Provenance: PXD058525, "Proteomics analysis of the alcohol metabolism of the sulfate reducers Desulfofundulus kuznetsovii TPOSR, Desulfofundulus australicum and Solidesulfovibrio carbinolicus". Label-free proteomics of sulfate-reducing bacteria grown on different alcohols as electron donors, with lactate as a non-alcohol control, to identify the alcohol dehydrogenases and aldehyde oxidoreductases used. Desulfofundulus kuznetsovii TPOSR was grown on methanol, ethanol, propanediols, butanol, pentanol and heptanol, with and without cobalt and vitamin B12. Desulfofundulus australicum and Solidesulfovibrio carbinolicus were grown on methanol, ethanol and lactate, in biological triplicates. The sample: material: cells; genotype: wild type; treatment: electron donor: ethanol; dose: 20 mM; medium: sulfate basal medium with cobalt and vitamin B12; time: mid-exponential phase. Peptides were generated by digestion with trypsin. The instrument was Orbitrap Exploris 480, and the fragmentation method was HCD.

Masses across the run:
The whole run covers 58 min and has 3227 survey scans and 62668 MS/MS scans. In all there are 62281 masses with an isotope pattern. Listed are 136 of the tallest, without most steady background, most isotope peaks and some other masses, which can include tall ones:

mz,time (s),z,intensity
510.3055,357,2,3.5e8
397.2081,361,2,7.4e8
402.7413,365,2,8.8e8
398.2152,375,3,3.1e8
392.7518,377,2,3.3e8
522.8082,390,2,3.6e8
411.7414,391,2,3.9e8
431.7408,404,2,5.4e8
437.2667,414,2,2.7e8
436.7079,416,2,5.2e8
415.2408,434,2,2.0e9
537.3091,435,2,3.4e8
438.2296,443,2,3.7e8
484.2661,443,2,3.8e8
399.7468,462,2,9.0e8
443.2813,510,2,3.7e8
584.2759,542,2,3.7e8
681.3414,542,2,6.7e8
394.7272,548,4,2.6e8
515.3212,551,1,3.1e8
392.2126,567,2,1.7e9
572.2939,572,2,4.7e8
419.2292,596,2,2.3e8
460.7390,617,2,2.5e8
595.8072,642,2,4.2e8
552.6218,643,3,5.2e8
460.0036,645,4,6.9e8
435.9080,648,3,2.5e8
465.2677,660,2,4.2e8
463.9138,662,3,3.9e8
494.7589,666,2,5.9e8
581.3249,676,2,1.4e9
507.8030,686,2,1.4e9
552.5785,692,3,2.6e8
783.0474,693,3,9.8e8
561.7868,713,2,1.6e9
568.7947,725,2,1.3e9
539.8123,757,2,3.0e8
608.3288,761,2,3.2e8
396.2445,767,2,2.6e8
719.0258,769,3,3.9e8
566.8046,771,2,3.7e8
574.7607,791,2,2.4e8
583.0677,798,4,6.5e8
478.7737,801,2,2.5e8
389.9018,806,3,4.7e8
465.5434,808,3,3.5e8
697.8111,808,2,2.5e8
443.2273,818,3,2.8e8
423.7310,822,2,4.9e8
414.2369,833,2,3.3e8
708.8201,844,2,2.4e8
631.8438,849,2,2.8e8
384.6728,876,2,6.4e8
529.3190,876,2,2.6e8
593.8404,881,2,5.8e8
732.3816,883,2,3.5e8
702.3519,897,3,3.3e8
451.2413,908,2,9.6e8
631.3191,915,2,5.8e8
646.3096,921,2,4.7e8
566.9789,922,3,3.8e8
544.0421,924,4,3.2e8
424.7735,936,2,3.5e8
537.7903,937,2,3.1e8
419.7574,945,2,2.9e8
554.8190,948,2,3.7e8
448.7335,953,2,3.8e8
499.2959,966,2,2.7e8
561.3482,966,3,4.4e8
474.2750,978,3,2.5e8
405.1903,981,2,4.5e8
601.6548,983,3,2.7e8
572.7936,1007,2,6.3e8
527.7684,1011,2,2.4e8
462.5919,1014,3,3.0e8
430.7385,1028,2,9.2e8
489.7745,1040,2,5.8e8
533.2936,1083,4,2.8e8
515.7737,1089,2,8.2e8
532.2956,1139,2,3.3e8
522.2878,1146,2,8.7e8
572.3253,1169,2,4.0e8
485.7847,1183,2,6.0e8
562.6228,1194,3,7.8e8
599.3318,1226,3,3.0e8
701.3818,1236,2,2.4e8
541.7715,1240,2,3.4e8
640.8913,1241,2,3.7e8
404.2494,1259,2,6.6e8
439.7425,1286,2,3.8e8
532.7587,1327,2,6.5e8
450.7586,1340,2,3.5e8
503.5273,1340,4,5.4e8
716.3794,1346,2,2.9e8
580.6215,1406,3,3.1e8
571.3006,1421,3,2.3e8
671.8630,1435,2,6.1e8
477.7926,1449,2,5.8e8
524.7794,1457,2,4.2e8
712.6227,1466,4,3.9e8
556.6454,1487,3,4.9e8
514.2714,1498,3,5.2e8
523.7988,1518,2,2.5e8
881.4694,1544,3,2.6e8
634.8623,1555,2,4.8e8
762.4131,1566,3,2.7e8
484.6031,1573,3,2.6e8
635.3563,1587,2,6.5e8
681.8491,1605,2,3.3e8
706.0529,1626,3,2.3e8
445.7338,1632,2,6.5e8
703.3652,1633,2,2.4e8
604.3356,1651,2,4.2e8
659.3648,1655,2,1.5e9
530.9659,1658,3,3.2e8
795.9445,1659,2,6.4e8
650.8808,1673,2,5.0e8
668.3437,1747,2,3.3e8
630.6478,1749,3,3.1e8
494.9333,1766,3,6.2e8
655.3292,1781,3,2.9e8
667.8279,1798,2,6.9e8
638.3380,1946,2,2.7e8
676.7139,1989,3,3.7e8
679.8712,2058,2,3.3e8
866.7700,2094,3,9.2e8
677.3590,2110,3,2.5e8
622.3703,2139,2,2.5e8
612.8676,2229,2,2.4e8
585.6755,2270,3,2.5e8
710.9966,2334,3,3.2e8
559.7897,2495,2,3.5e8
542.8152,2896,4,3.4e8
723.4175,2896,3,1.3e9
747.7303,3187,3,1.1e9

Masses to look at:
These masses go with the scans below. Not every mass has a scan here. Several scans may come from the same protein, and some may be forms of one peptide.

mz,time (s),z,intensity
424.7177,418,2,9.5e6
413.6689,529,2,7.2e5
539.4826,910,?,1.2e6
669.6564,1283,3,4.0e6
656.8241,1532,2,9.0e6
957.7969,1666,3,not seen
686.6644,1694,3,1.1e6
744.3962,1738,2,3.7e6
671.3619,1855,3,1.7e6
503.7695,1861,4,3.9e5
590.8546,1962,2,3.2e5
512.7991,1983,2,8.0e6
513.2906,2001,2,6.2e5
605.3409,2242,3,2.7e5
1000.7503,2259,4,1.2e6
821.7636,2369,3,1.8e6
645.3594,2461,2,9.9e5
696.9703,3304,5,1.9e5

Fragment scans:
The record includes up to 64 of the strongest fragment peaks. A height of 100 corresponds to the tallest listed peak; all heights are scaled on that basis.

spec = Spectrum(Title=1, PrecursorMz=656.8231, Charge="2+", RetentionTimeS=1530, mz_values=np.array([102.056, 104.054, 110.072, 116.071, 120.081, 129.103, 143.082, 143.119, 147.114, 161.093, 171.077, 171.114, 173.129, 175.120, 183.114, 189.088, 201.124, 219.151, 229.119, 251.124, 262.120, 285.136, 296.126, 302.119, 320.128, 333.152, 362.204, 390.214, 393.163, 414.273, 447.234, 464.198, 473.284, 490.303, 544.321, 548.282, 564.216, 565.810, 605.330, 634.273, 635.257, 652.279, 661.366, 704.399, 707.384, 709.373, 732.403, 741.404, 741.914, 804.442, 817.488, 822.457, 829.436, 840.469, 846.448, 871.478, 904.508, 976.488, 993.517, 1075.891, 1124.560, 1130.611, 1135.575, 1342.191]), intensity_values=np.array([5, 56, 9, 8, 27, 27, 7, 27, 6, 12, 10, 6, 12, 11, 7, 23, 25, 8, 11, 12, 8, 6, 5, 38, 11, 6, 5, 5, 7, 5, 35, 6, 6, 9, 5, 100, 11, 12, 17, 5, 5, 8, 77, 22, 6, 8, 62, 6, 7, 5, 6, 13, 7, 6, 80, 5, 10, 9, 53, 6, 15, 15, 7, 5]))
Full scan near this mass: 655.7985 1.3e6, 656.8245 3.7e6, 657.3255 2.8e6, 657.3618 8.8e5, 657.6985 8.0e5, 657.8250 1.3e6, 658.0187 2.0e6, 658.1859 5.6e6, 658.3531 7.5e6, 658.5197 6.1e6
Marked peaks: 104.054 is Imm-M, 120.081 is Imm-F, 161.093 is a2, 171.077 is b2-H2O, 175.120 is y1, 189.088 is b2, 262.120 is int FN, 302.119 is b3-H2O, 320.128 is b3, 390.214 is y4, 393.163 is int MFN, 447.234 is y5, 464.198 is int MFNA, 548.282 is y6, 564.216 is b5-NH3, 634.273 is b6-H2O, 635.257 is b6-NH3, 652.279 is b6, 661.366 is y7, 732.403 is y8, 846.448 is y9, 976.488 is y10-NH3, 993.517 is y10, 1124.560 is y11
Top hit: STMFNAITGGSAR (0.99)
Protein: Ferrous iron transport protein B (feoB, A0A4P6HNW3, Solidesulfovibrio carbinolicus)
Probable co-eluting peptide: EVIFHTLPESLVDKNTK (3+, m/z 657.36): 147.114 is y1, 229.119 is b2, 362.204 is y3, 490.303 is y4, 605.330 is y5, 704.399 is y6, 817.488 is y7, 840.469 is b7, 1130.611 is y10

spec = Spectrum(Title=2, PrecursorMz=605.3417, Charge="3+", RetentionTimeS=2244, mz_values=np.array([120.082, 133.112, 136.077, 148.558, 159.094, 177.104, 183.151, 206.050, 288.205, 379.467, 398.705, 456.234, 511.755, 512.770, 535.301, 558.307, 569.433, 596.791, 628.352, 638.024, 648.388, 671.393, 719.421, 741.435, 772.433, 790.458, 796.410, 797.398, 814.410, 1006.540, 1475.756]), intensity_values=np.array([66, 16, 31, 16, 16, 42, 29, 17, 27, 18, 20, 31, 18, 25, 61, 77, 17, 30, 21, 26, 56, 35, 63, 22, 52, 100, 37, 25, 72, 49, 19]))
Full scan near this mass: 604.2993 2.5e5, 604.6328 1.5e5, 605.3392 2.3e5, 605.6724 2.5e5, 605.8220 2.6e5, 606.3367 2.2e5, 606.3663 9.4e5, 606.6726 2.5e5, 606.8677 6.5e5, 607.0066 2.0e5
Marked peaks: 120.082 is Imm-F, 398.705 is b7-H2O++, 456.234 is b8++, 512.770 is b9++, 535.301 is y4, 648.388 is y5, 719.421 is y6, 790.458 is y7, 814.410 is b7, 1006.540 is b9-H2O
Top hit: QRAELESPLAAIVNFR (0.90)
Protein: Aminopeptidase P family protein (C3Y92_10295, A0A4P6HK56, Solidesulfovibrio carbinolicus)

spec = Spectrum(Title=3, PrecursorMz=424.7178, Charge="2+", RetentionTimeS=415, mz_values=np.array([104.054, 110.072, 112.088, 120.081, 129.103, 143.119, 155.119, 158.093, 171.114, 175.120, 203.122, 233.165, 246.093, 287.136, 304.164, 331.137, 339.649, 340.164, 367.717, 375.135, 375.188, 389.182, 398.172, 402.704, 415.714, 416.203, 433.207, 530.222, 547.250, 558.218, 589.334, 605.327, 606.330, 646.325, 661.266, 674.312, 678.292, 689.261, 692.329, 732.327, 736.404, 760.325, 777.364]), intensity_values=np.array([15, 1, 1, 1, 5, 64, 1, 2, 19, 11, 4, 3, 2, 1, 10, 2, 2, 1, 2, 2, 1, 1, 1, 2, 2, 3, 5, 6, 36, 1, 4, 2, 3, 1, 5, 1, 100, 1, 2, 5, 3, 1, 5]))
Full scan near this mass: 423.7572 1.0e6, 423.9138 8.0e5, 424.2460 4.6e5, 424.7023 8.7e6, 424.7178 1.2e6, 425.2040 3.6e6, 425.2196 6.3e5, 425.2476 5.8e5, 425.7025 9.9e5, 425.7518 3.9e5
Marked peaks: no ion series assigned
Top hit: unassigned

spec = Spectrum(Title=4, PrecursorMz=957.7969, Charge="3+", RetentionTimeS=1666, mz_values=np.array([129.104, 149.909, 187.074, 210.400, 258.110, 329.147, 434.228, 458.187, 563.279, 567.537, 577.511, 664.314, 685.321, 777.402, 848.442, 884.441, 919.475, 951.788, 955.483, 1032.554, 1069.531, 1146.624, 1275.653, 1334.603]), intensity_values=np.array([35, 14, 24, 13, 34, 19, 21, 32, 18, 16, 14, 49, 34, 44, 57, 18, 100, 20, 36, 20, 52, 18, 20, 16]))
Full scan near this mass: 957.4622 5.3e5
Marked peaks: 129.104 is y1-H2O, 187.074 is b2, 258.110 is b3, 329.147 is b4, 434.228 is y4, 458.187 is b5, 664.314 is y6, 685.321 is b7, 777.402 is y7, 848.442 is y8, 884.441 is b9, 919.475 is y9, 951.788 is precursor-NH3+++, 955.483 is b10, 1032.554 is y10, 1069.531 is b11, 1275.653 is y12
Top hit: DAAAEQVKAANPDANEENLAALTEDATK with an M+1 precursor (0.60); or DAAAEQVKAANPDAN[+0.9840]EENLAALTEDATK (0.35)
Protein: Ferrous iron transport protein B (feoB, A0A4P6HNW3, Solidesulfovibrio carbinolicus)

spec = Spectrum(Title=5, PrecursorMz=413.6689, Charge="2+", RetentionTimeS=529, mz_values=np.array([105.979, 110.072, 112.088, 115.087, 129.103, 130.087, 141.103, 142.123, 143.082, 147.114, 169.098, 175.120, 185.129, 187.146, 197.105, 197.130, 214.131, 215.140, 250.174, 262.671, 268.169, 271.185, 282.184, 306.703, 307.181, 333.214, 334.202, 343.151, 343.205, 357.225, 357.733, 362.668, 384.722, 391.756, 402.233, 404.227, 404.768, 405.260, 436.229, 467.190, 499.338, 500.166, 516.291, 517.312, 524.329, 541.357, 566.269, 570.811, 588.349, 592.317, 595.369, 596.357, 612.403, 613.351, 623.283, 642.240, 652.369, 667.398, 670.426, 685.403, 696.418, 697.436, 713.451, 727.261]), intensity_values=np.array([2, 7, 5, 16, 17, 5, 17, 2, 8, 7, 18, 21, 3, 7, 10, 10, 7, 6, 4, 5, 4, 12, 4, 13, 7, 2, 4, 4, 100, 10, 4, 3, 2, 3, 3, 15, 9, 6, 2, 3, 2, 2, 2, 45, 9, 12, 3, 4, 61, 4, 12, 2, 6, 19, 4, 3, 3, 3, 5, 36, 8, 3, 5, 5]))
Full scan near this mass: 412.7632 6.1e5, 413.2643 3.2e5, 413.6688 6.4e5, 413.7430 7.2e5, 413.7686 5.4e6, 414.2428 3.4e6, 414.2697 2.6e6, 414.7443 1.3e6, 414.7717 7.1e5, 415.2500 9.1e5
Marked peaks: no ion series assigned
Top hit: no reliable match

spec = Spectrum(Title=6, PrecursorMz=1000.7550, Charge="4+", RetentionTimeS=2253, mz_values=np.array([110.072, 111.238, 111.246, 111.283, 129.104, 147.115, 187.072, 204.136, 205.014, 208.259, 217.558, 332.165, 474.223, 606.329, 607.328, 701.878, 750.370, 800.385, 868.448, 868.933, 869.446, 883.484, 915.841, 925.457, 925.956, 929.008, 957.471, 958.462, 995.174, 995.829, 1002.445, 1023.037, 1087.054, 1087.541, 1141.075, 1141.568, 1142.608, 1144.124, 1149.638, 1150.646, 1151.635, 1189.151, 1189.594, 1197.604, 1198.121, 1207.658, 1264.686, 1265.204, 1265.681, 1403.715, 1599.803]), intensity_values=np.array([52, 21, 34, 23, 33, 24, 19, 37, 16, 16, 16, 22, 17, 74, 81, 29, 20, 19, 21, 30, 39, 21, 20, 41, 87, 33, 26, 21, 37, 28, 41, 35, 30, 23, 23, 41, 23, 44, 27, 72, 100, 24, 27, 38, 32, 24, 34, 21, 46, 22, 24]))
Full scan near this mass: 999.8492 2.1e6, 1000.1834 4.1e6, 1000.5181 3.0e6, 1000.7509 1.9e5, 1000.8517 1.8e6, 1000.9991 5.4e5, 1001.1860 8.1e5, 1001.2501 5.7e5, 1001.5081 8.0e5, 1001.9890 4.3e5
Marked peaks: no ion series assigned
Top hit: unidentified

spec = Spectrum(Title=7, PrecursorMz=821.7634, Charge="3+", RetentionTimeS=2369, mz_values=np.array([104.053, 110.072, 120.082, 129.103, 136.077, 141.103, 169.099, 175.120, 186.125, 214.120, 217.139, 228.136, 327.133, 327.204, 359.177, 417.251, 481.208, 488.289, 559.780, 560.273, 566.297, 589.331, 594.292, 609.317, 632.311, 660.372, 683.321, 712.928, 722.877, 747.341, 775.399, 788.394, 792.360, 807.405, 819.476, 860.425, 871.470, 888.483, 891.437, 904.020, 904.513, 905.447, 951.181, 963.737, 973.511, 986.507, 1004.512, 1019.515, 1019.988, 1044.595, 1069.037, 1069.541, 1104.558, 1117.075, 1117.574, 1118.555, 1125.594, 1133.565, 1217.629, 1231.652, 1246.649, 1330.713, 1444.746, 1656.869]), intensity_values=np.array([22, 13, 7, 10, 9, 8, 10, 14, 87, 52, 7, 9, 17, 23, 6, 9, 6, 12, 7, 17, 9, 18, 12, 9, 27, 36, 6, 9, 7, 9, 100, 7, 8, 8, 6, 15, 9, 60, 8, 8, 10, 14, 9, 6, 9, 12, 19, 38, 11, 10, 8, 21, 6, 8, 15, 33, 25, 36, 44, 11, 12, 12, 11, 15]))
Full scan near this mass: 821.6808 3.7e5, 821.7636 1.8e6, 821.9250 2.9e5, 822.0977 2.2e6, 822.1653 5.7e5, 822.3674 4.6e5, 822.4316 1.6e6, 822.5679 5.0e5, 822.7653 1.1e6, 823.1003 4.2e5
Marked peaks: 104.053 is Imm-M, 110.072 is Imm-H, 175.120 is y1, 186.125 is a2, 214.120 is b2, 228.136 is int IN, 327.204 is b3, 359.177 is int INM, 417.251 is y3, 481.208 is int VDEH, 488.289 is y4, 559.780 is b10++, 589.331 is y5, 609.317 is b11++, 660.372 is y6, 722.877 is b13++, 775.399 is y7, 788.394 is b14++, 807.405 is b7, 871.470 is y8-NH3, 888.483 is y8, 1019.515 is y9, 1069.037 is y19++, 1117.075 is y20-NH3++, 1117.574 is y20-NH3++ iso1, 1118.555 is b10, 1125.594 is y20++, 1133.565 is y10, 1217.629 is b11, 1246.649 is y11, 1330.713 is b12, 1444.746 is b13, 1656.869 is y15
Top hit: NVIVDEHPDVVINMIDATALER (0.99)
Protein: Ferrous iron transport protein B (feoB, A0A4P6HNW3, Solidesulfovibrio carbinolicus)

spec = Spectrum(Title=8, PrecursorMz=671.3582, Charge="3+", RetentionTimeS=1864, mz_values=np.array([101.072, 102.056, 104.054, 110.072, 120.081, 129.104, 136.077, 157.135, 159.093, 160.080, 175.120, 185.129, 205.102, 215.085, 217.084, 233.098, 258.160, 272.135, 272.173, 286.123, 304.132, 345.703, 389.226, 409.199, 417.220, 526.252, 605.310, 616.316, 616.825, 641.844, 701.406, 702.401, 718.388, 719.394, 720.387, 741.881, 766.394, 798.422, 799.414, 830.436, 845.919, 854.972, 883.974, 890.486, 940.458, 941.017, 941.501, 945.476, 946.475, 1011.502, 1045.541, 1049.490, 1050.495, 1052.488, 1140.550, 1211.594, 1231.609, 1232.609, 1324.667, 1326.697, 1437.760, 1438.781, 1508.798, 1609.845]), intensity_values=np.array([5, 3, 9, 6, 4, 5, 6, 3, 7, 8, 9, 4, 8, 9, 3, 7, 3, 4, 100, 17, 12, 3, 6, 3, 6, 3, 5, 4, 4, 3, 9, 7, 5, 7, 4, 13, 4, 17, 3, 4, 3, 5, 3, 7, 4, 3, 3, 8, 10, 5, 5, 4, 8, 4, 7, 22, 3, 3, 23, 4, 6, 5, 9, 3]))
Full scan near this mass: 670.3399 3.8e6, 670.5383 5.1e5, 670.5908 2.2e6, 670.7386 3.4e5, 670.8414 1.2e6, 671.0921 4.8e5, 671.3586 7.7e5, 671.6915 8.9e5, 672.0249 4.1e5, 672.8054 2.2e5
Marked peaks: 102.056 is Imm-E, 104.054 is Imm-M, 110.072 is Imm-H, 120.081 is Imm-F, 157.135 is int AI-CO, 175.120 is y1, 185.129 is int AI, 205.102 is a2, 215.085 is b2-H2O, 233.098 is b2, 272.135 is int DR, 272.173 is y2, 286.123 is b3-H2O, 304.132 is b3, 389.226 is a4, 409.199 is int DRH, 417.220 is b4, 641.844 is y11++, 741.881 is y13++, 798.422 is y14++, 854.972 is y15++, 890.486 is y16++, 941.017 is y17++
Top hit: MTAIIAEAGFLVDRHDPR (0.90)
Protein: Ferrous iron transport protein B (feoB, A0A4P6HNW3, Solidesulfovibrio carbinolicus)

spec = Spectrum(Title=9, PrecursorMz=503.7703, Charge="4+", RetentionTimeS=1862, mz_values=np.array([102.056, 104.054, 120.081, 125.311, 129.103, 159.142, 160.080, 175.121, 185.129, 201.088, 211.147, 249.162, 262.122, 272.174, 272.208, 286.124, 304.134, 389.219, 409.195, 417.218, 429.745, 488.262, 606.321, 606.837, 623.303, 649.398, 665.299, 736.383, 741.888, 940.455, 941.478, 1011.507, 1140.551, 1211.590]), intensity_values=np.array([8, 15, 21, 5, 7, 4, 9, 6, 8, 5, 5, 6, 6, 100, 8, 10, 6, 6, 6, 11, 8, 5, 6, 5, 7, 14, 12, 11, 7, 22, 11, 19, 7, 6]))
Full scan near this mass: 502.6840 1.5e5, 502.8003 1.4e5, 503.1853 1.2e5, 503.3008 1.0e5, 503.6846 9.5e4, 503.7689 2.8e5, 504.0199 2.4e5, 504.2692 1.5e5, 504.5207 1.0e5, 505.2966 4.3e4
Same neutral mass as scan 8, at another charge and at about the same time. Recurring here: scan 8's b3, b4, y1, y2 and y13++.
Marked peaks: 102.056 is Imm-E, 104.054 is Imm-M, 120.081 is Imm-F, 175.121 is y1, 185.129 is int AI, 201.088 is int AE, 272.174 is y2, 286.124 is b3-H2O, 304.134 is b3, 389.219 is int AGFL, 409.195 is int DRH, 417.218 is b4, 606.321 is y10++, 736.383 is b14-NH3++, 741.888 is y13++
Top hit: MTAIIAEAGFLVDRHDPR (0.90)
Protein: Ferrous iron transport protein B (feoB, A0A4P6HNW3, Solidesulfovibrio carbinolicus)

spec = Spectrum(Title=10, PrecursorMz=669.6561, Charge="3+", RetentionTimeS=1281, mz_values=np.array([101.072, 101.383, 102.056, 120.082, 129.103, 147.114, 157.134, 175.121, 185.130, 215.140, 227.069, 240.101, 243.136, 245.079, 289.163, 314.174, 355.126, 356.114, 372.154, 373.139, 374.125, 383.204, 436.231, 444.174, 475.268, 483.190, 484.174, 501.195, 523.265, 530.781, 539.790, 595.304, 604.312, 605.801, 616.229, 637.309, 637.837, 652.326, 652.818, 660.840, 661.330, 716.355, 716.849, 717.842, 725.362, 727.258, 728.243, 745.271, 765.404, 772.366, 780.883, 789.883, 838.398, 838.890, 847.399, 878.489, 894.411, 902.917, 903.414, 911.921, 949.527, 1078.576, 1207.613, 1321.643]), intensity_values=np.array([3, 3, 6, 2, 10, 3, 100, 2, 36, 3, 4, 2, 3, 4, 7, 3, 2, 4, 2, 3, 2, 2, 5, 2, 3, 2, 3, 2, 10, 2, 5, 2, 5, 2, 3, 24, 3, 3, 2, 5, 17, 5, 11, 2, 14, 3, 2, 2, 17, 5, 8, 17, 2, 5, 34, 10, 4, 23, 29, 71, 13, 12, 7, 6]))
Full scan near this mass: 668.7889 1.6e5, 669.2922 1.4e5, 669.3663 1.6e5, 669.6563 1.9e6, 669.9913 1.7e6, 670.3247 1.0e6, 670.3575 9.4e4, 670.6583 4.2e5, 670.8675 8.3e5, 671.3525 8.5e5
Marked peaks: 101.072 is Imm-Q, 102.056 is Imm-E, 120.082 is Imm-F, 157.134 is a2, 175.121 is y1, 185.130 is b2, 215.140 is int IE-CO, 227.069 is int ED-H2O, 243.136 is int IE, 245.079 is int ED, 289.163 is y3, 314.174 is b3, 355.126 is int DEQ-H2O, 372.154 is int EQN, 373.139 is int DEQ, 383.204 is y7++, 436.231 is y4, 444.174 is int NEEA, 475.268 is y9++, 501.195 is int EQNE, 523.265 is y5, 530.781 is y10-H2O++, 539.790 is y10++, 595.304 is y11-H2O++, 604.312 is y11++, 637.309 is y6, 652.326 is y12-H2O++, 652.818 is y12-NH3++, 661.330 is y12++, 716.355 is y13-H2O++, 716.849 is y13-NH3++, 725.362 is y13++, 765.404 is y7, 780.883 is y14-H2O++, 789.883 is y14++, 838.398 is y15-H2O++, 838.890 is y15-NH3++, 847.399 is y15++, 878.489 is y8, 902.917 is y16-H2O++, 903.414 is y16-NH3++, 911.921 is y16++, 949.527 is y9, 1078.576 is y10, 1207.613 is y11
Top hit: AIEDEQNEEALKNSFGGR (0.99)
Protein: Ferrous iron transport protein B (feoB, A0A4P6HNW3, Solidesulfovibrio carbinolicus)

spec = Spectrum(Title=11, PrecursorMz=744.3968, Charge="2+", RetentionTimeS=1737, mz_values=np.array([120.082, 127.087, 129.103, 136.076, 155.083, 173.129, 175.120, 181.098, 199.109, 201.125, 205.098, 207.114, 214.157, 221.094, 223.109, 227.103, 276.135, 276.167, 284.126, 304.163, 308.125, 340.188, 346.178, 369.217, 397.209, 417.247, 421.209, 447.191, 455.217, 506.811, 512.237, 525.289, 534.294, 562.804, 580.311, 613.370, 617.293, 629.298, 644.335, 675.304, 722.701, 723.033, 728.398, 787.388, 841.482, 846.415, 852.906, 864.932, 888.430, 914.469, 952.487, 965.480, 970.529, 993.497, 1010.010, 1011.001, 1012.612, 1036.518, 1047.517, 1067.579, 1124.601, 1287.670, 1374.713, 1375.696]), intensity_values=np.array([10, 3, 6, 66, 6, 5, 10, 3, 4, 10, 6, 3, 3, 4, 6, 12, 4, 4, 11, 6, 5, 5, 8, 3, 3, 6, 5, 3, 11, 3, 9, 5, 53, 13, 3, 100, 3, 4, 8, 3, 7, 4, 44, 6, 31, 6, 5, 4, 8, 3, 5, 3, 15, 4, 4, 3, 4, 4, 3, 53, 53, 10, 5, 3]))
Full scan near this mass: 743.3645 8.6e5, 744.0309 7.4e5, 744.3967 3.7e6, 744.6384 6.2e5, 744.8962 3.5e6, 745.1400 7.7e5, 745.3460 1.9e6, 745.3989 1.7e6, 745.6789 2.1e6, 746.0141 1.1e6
Marked peaks: 127.087 is int GP-CO, 136.076 is Imm-Y, 155.083 is int GP, 173.129 is a2, 175.120 is y1, 199.109 is int PE-CO, 201.125 is b2, 221.094 is int YG, 227.103 is int PE, 284.126 is int GPE, 304.163 is y2, 308.125 is int SYG, 340.188 is int PEL, 346.178 is b3-H2O, 397.209 is int GPEL, 417.247 is y3, 421.209 is b4, 447.191 is int YGPE, 455.217 is int PELD, 525.289 is y9-H2O++, 534.294 is y9++, 562.804 is y10++, 613.370 is y5, 629.298 is b6-H2O, 644.335 is y11++, 728.398 is y6, 841.482 is y7, 970.529 is y8, 1067.579 is y9, 1124.601 is y10, 1287.670 is y11
Top hit: LSYGPELDPVIER (0.99)
Protein: Ferrous iron transport protein B (feoB, A0A4P6HNW3, Solidesulfovibrio carbinolicus)

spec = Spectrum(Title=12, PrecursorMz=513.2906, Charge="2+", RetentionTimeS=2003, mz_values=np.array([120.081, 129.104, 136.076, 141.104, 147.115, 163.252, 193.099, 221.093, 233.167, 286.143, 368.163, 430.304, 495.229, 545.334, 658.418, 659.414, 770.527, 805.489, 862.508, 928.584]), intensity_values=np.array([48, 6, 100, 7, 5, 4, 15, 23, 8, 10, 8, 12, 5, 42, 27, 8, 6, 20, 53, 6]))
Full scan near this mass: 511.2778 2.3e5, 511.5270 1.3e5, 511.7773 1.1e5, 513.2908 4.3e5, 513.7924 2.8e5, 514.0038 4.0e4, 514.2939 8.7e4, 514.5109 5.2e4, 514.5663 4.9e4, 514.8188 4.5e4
Marked peaks: 120.081 is Imm-F, 129.104 is y1-H2O, 136.076 is Imm-Y, 147.115 is y1, 193.099 is a2, 221.093 is b2, 286.143 is int IN[+0.9840]G, 368.163 is b3, 430.304 is y4, 545.334 is y5, 658.418 is y6, 805.489 is y7, 862.508 is y8
Top hit: YGFIN[+0.9840]GLLK (0.98)
Protein: Ferrous iron transport protein B (feoB, A0A4P6HNW3, Solidesulfovibrio carbinolicus)

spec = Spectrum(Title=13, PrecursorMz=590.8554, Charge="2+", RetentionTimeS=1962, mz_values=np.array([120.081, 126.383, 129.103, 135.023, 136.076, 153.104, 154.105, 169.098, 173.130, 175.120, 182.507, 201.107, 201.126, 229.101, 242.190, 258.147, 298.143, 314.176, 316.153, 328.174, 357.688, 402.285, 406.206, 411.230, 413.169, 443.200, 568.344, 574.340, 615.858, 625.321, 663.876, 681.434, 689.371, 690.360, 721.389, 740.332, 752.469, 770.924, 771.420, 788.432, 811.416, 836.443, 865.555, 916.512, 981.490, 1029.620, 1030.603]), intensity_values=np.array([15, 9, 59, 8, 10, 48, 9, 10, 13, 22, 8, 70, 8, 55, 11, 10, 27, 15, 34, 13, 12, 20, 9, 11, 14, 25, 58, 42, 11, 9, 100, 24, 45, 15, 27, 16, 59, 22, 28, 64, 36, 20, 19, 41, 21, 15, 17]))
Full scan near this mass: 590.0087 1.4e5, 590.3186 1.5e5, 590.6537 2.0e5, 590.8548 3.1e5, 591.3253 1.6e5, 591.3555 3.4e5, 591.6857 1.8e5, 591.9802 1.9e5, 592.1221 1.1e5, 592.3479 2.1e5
Marked peaks: 129.103 is y1-H2O, 298.143 is b3-H2O, 316.153 is b3, 411.230 is b4-H2O, 568.344 is y6, 681.434 is y7, 752.469 is y8, 865.555 is y9
Top hit: SDLLALPGIGPK (0.90)
Protein: UvrABC system protein C (uvrC, A0A4P6HKA3, Solidesulfovibrio carbinolicus)

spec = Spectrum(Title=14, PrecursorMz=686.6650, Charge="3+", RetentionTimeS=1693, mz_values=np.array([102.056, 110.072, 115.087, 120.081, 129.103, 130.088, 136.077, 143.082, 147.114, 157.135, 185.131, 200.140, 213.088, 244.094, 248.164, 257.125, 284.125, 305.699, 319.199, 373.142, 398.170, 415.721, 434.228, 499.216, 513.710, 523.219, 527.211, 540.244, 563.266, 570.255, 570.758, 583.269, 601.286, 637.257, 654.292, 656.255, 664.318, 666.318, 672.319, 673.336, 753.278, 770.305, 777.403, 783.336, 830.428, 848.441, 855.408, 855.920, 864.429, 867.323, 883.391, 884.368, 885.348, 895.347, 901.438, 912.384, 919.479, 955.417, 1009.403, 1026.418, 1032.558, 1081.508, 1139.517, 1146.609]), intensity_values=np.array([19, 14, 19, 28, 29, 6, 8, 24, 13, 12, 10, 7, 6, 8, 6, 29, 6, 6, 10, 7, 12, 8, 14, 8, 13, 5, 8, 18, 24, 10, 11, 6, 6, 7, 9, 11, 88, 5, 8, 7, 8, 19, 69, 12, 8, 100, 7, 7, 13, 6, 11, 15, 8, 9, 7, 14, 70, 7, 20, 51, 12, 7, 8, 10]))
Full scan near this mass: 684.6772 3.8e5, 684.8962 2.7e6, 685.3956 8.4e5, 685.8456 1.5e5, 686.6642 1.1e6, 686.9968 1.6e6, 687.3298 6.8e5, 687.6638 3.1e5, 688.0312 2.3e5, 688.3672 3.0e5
Marked peaks: 102.056 is Imm-E, 115.087 is a2, 129.103 is y1-H2O, 130.088 is y1-NH3, 143.082 is b2, 147.114 is y1, 157.135 is int LA-CO, 185.131 is int LA, 213.088 is int PD, 244.094 is int NE, 248.164 is y2, 257.125 is b3, 284.125 is int PDA, 319.199 is y3, 398.170 is int ANPD, 415.721 is y8-H2O++, 434.228 is y4, 523.219 is b6-NH3, 527.211 is int PDANE, 540.244 is b6, 563.266 is y5, 601.286 is y17+++, 637.257 is b7-NH3, 654.292 is b7, 656.255 is int PDANEE, 664.318 is y6, 777.403 is y7, 783.336 is b8, 830.428 is y8-H2O, 848.441 is y8, 895.347 is b9-NH3, 901.438 is y17++, 912.384 is b9, 919.479 is y9, 1009.403 is b10-NH3, 1026.418 is b10, 1032.558 is y10, 1139.517 is b11, 1146.609 is y11
Top hit: AANPDANEENLAALTEDATK (0.99)
Protein: Ferrous iron transport protein B (feoB, A0A4P6HNW3, Solidesulfovibrio carbinolicus)

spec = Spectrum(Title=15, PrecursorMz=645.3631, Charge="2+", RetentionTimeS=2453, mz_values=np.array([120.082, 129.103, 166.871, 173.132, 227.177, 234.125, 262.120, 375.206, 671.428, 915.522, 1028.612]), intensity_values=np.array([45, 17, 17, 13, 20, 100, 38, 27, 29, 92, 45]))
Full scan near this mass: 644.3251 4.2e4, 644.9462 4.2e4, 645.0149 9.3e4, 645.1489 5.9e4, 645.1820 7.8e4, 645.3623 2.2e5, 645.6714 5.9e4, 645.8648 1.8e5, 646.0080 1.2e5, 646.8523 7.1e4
Marked peaks: no ion series assigned
Top hit: not identified

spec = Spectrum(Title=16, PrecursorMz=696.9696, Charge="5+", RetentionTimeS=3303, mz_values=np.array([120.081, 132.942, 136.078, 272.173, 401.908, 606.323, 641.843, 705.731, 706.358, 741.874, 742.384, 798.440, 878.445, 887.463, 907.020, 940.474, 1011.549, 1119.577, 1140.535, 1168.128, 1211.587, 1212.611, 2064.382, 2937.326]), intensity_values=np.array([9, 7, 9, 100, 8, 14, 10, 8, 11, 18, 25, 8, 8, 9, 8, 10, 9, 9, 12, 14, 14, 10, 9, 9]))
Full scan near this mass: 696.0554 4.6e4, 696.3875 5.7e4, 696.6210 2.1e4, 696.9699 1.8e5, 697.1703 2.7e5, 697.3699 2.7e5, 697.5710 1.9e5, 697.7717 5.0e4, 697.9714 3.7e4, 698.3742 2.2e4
Against scan 8, this peptide measures about 1468.76 Da heavier. Recurring here: scan 8's y2, y11++ and y13++.
Marked peaks: 120.081 is Imm-F, 136.078 is Imm-Y, 272.173 is y2, 606.323 is y10++, 641.843 is y11++, 706.358 is y12++, 741.874 is y13++, 742.384 is b7-H2O, 878.445 is b16-NH3++
Top hit: LSYGPELDPVIERMTAIIAEAGFLVDRHDPR (0.60)
Protein: Ferrous iron transport protein B (feoB, A0A4P6HNW3, Solidesulfovibrio carbinolicus), if the peptide is right

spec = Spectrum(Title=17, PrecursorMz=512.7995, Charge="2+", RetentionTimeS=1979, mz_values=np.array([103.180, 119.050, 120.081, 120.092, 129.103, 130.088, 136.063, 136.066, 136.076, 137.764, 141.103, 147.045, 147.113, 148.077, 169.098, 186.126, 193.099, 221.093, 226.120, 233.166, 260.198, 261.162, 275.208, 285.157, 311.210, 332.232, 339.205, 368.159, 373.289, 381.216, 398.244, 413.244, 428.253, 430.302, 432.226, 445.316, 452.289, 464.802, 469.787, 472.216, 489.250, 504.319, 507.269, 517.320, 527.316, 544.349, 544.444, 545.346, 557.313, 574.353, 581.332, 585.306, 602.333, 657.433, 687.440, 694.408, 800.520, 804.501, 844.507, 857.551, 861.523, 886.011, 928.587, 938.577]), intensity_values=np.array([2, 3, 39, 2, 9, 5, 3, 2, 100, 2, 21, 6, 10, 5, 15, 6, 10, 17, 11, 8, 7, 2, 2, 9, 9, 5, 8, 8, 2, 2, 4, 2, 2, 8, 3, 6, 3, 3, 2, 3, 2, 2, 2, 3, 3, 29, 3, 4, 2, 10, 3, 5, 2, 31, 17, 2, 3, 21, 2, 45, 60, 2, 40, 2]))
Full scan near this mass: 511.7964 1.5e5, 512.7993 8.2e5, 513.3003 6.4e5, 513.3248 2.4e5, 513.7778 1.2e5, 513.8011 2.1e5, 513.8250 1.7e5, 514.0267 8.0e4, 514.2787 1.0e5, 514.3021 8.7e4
Relative to scan 12, the neutral mass is about 0.98 Da lighter. The peaks in common include scan 12's b2, b3, y1 and y4. Shifted by that mass: scan 12's y5 to 544.349, y6 to 657.433, y7 to 804.501, y8 to 861.523.
Marked peaks: 120.081 is Imm-F, 129.103 is y1-H2O, 130.088 is y1-NH3, 136.076 is Imm-Y, 147.113 is y1, 193.099 is a2, 221.093 is b2, 233.166 is int FI-CO, 260.198 is y2, 261.162 is int FI, 285.157 is int ING, 368.159 is b3, 398.244 is int INGL, 430.302 is y4, 432.226 is int GFIN, 527.316 is y5-NH3, 544.349 is y5, 657.433 is y6, 804.501 is y7, 861.523 is y8
Top hit: YGFINGLLK (0.99)
Protein: Ferrous iron transport protein B (feoB, A0A4P6HNW3, Solidesulfovibrio carbinolicus)

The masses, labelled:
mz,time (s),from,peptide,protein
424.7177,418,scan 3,unknown,-
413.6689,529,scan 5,unknown,-
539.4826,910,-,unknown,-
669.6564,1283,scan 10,AIEDEQNEEALKNSFGGR,feoB
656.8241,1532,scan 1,STMFNAITGGSAR,feoB
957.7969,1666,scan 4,DAAAEQVKAANPDANEENLAALTEDATK with an M+1 precursor (uncertain),feoB
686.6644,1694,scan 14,AANPDANEENLAALTEDATK,feoB
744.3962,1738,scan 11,LSYGPELDPVIER,feoB
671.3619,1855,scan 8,MTAIIAEAGFLVDRHDPR,feoB
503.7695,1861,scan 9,MTAIIAEAGFLVDRHDPR,feoB
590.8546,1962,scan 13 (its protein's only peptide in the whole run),SDLLALPGIGPK,uvrC (rests on one peptide)
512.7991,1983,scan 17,YGFINGLLK,feoB
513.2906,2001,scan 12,YGFIN[+0.9840]GLLK,feoB
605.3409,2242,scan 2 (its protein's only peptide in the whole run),QRAELESPLAAIVNFR,Aminopeptidase P family protein (A0A4P6HK56) (rests on one peptide)
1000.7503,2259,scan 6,unknown,-
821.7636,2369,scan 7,NVIVDEHPDVVINMIDATALER,feoB
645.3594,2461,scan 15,unknown,-
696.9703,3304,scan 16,LSYGPELDPVIERMTAIIAEAGFLVDRHDPR (uncertain),"feoB, if the peptide is right"

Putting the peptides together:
- Scans 1, 4, 7, 8, 9, 10, 11, 12, 14 and 17: 8 peptides of Ferrous iron transport protein B (feoB, A0A4P6HNW3, Solidesulfovibrio carbinolicus). These scans cover residues 17-29, 75-96, 175-205, 260-268 and 559-604 of its 728 residues. Scan 16 may belong here too.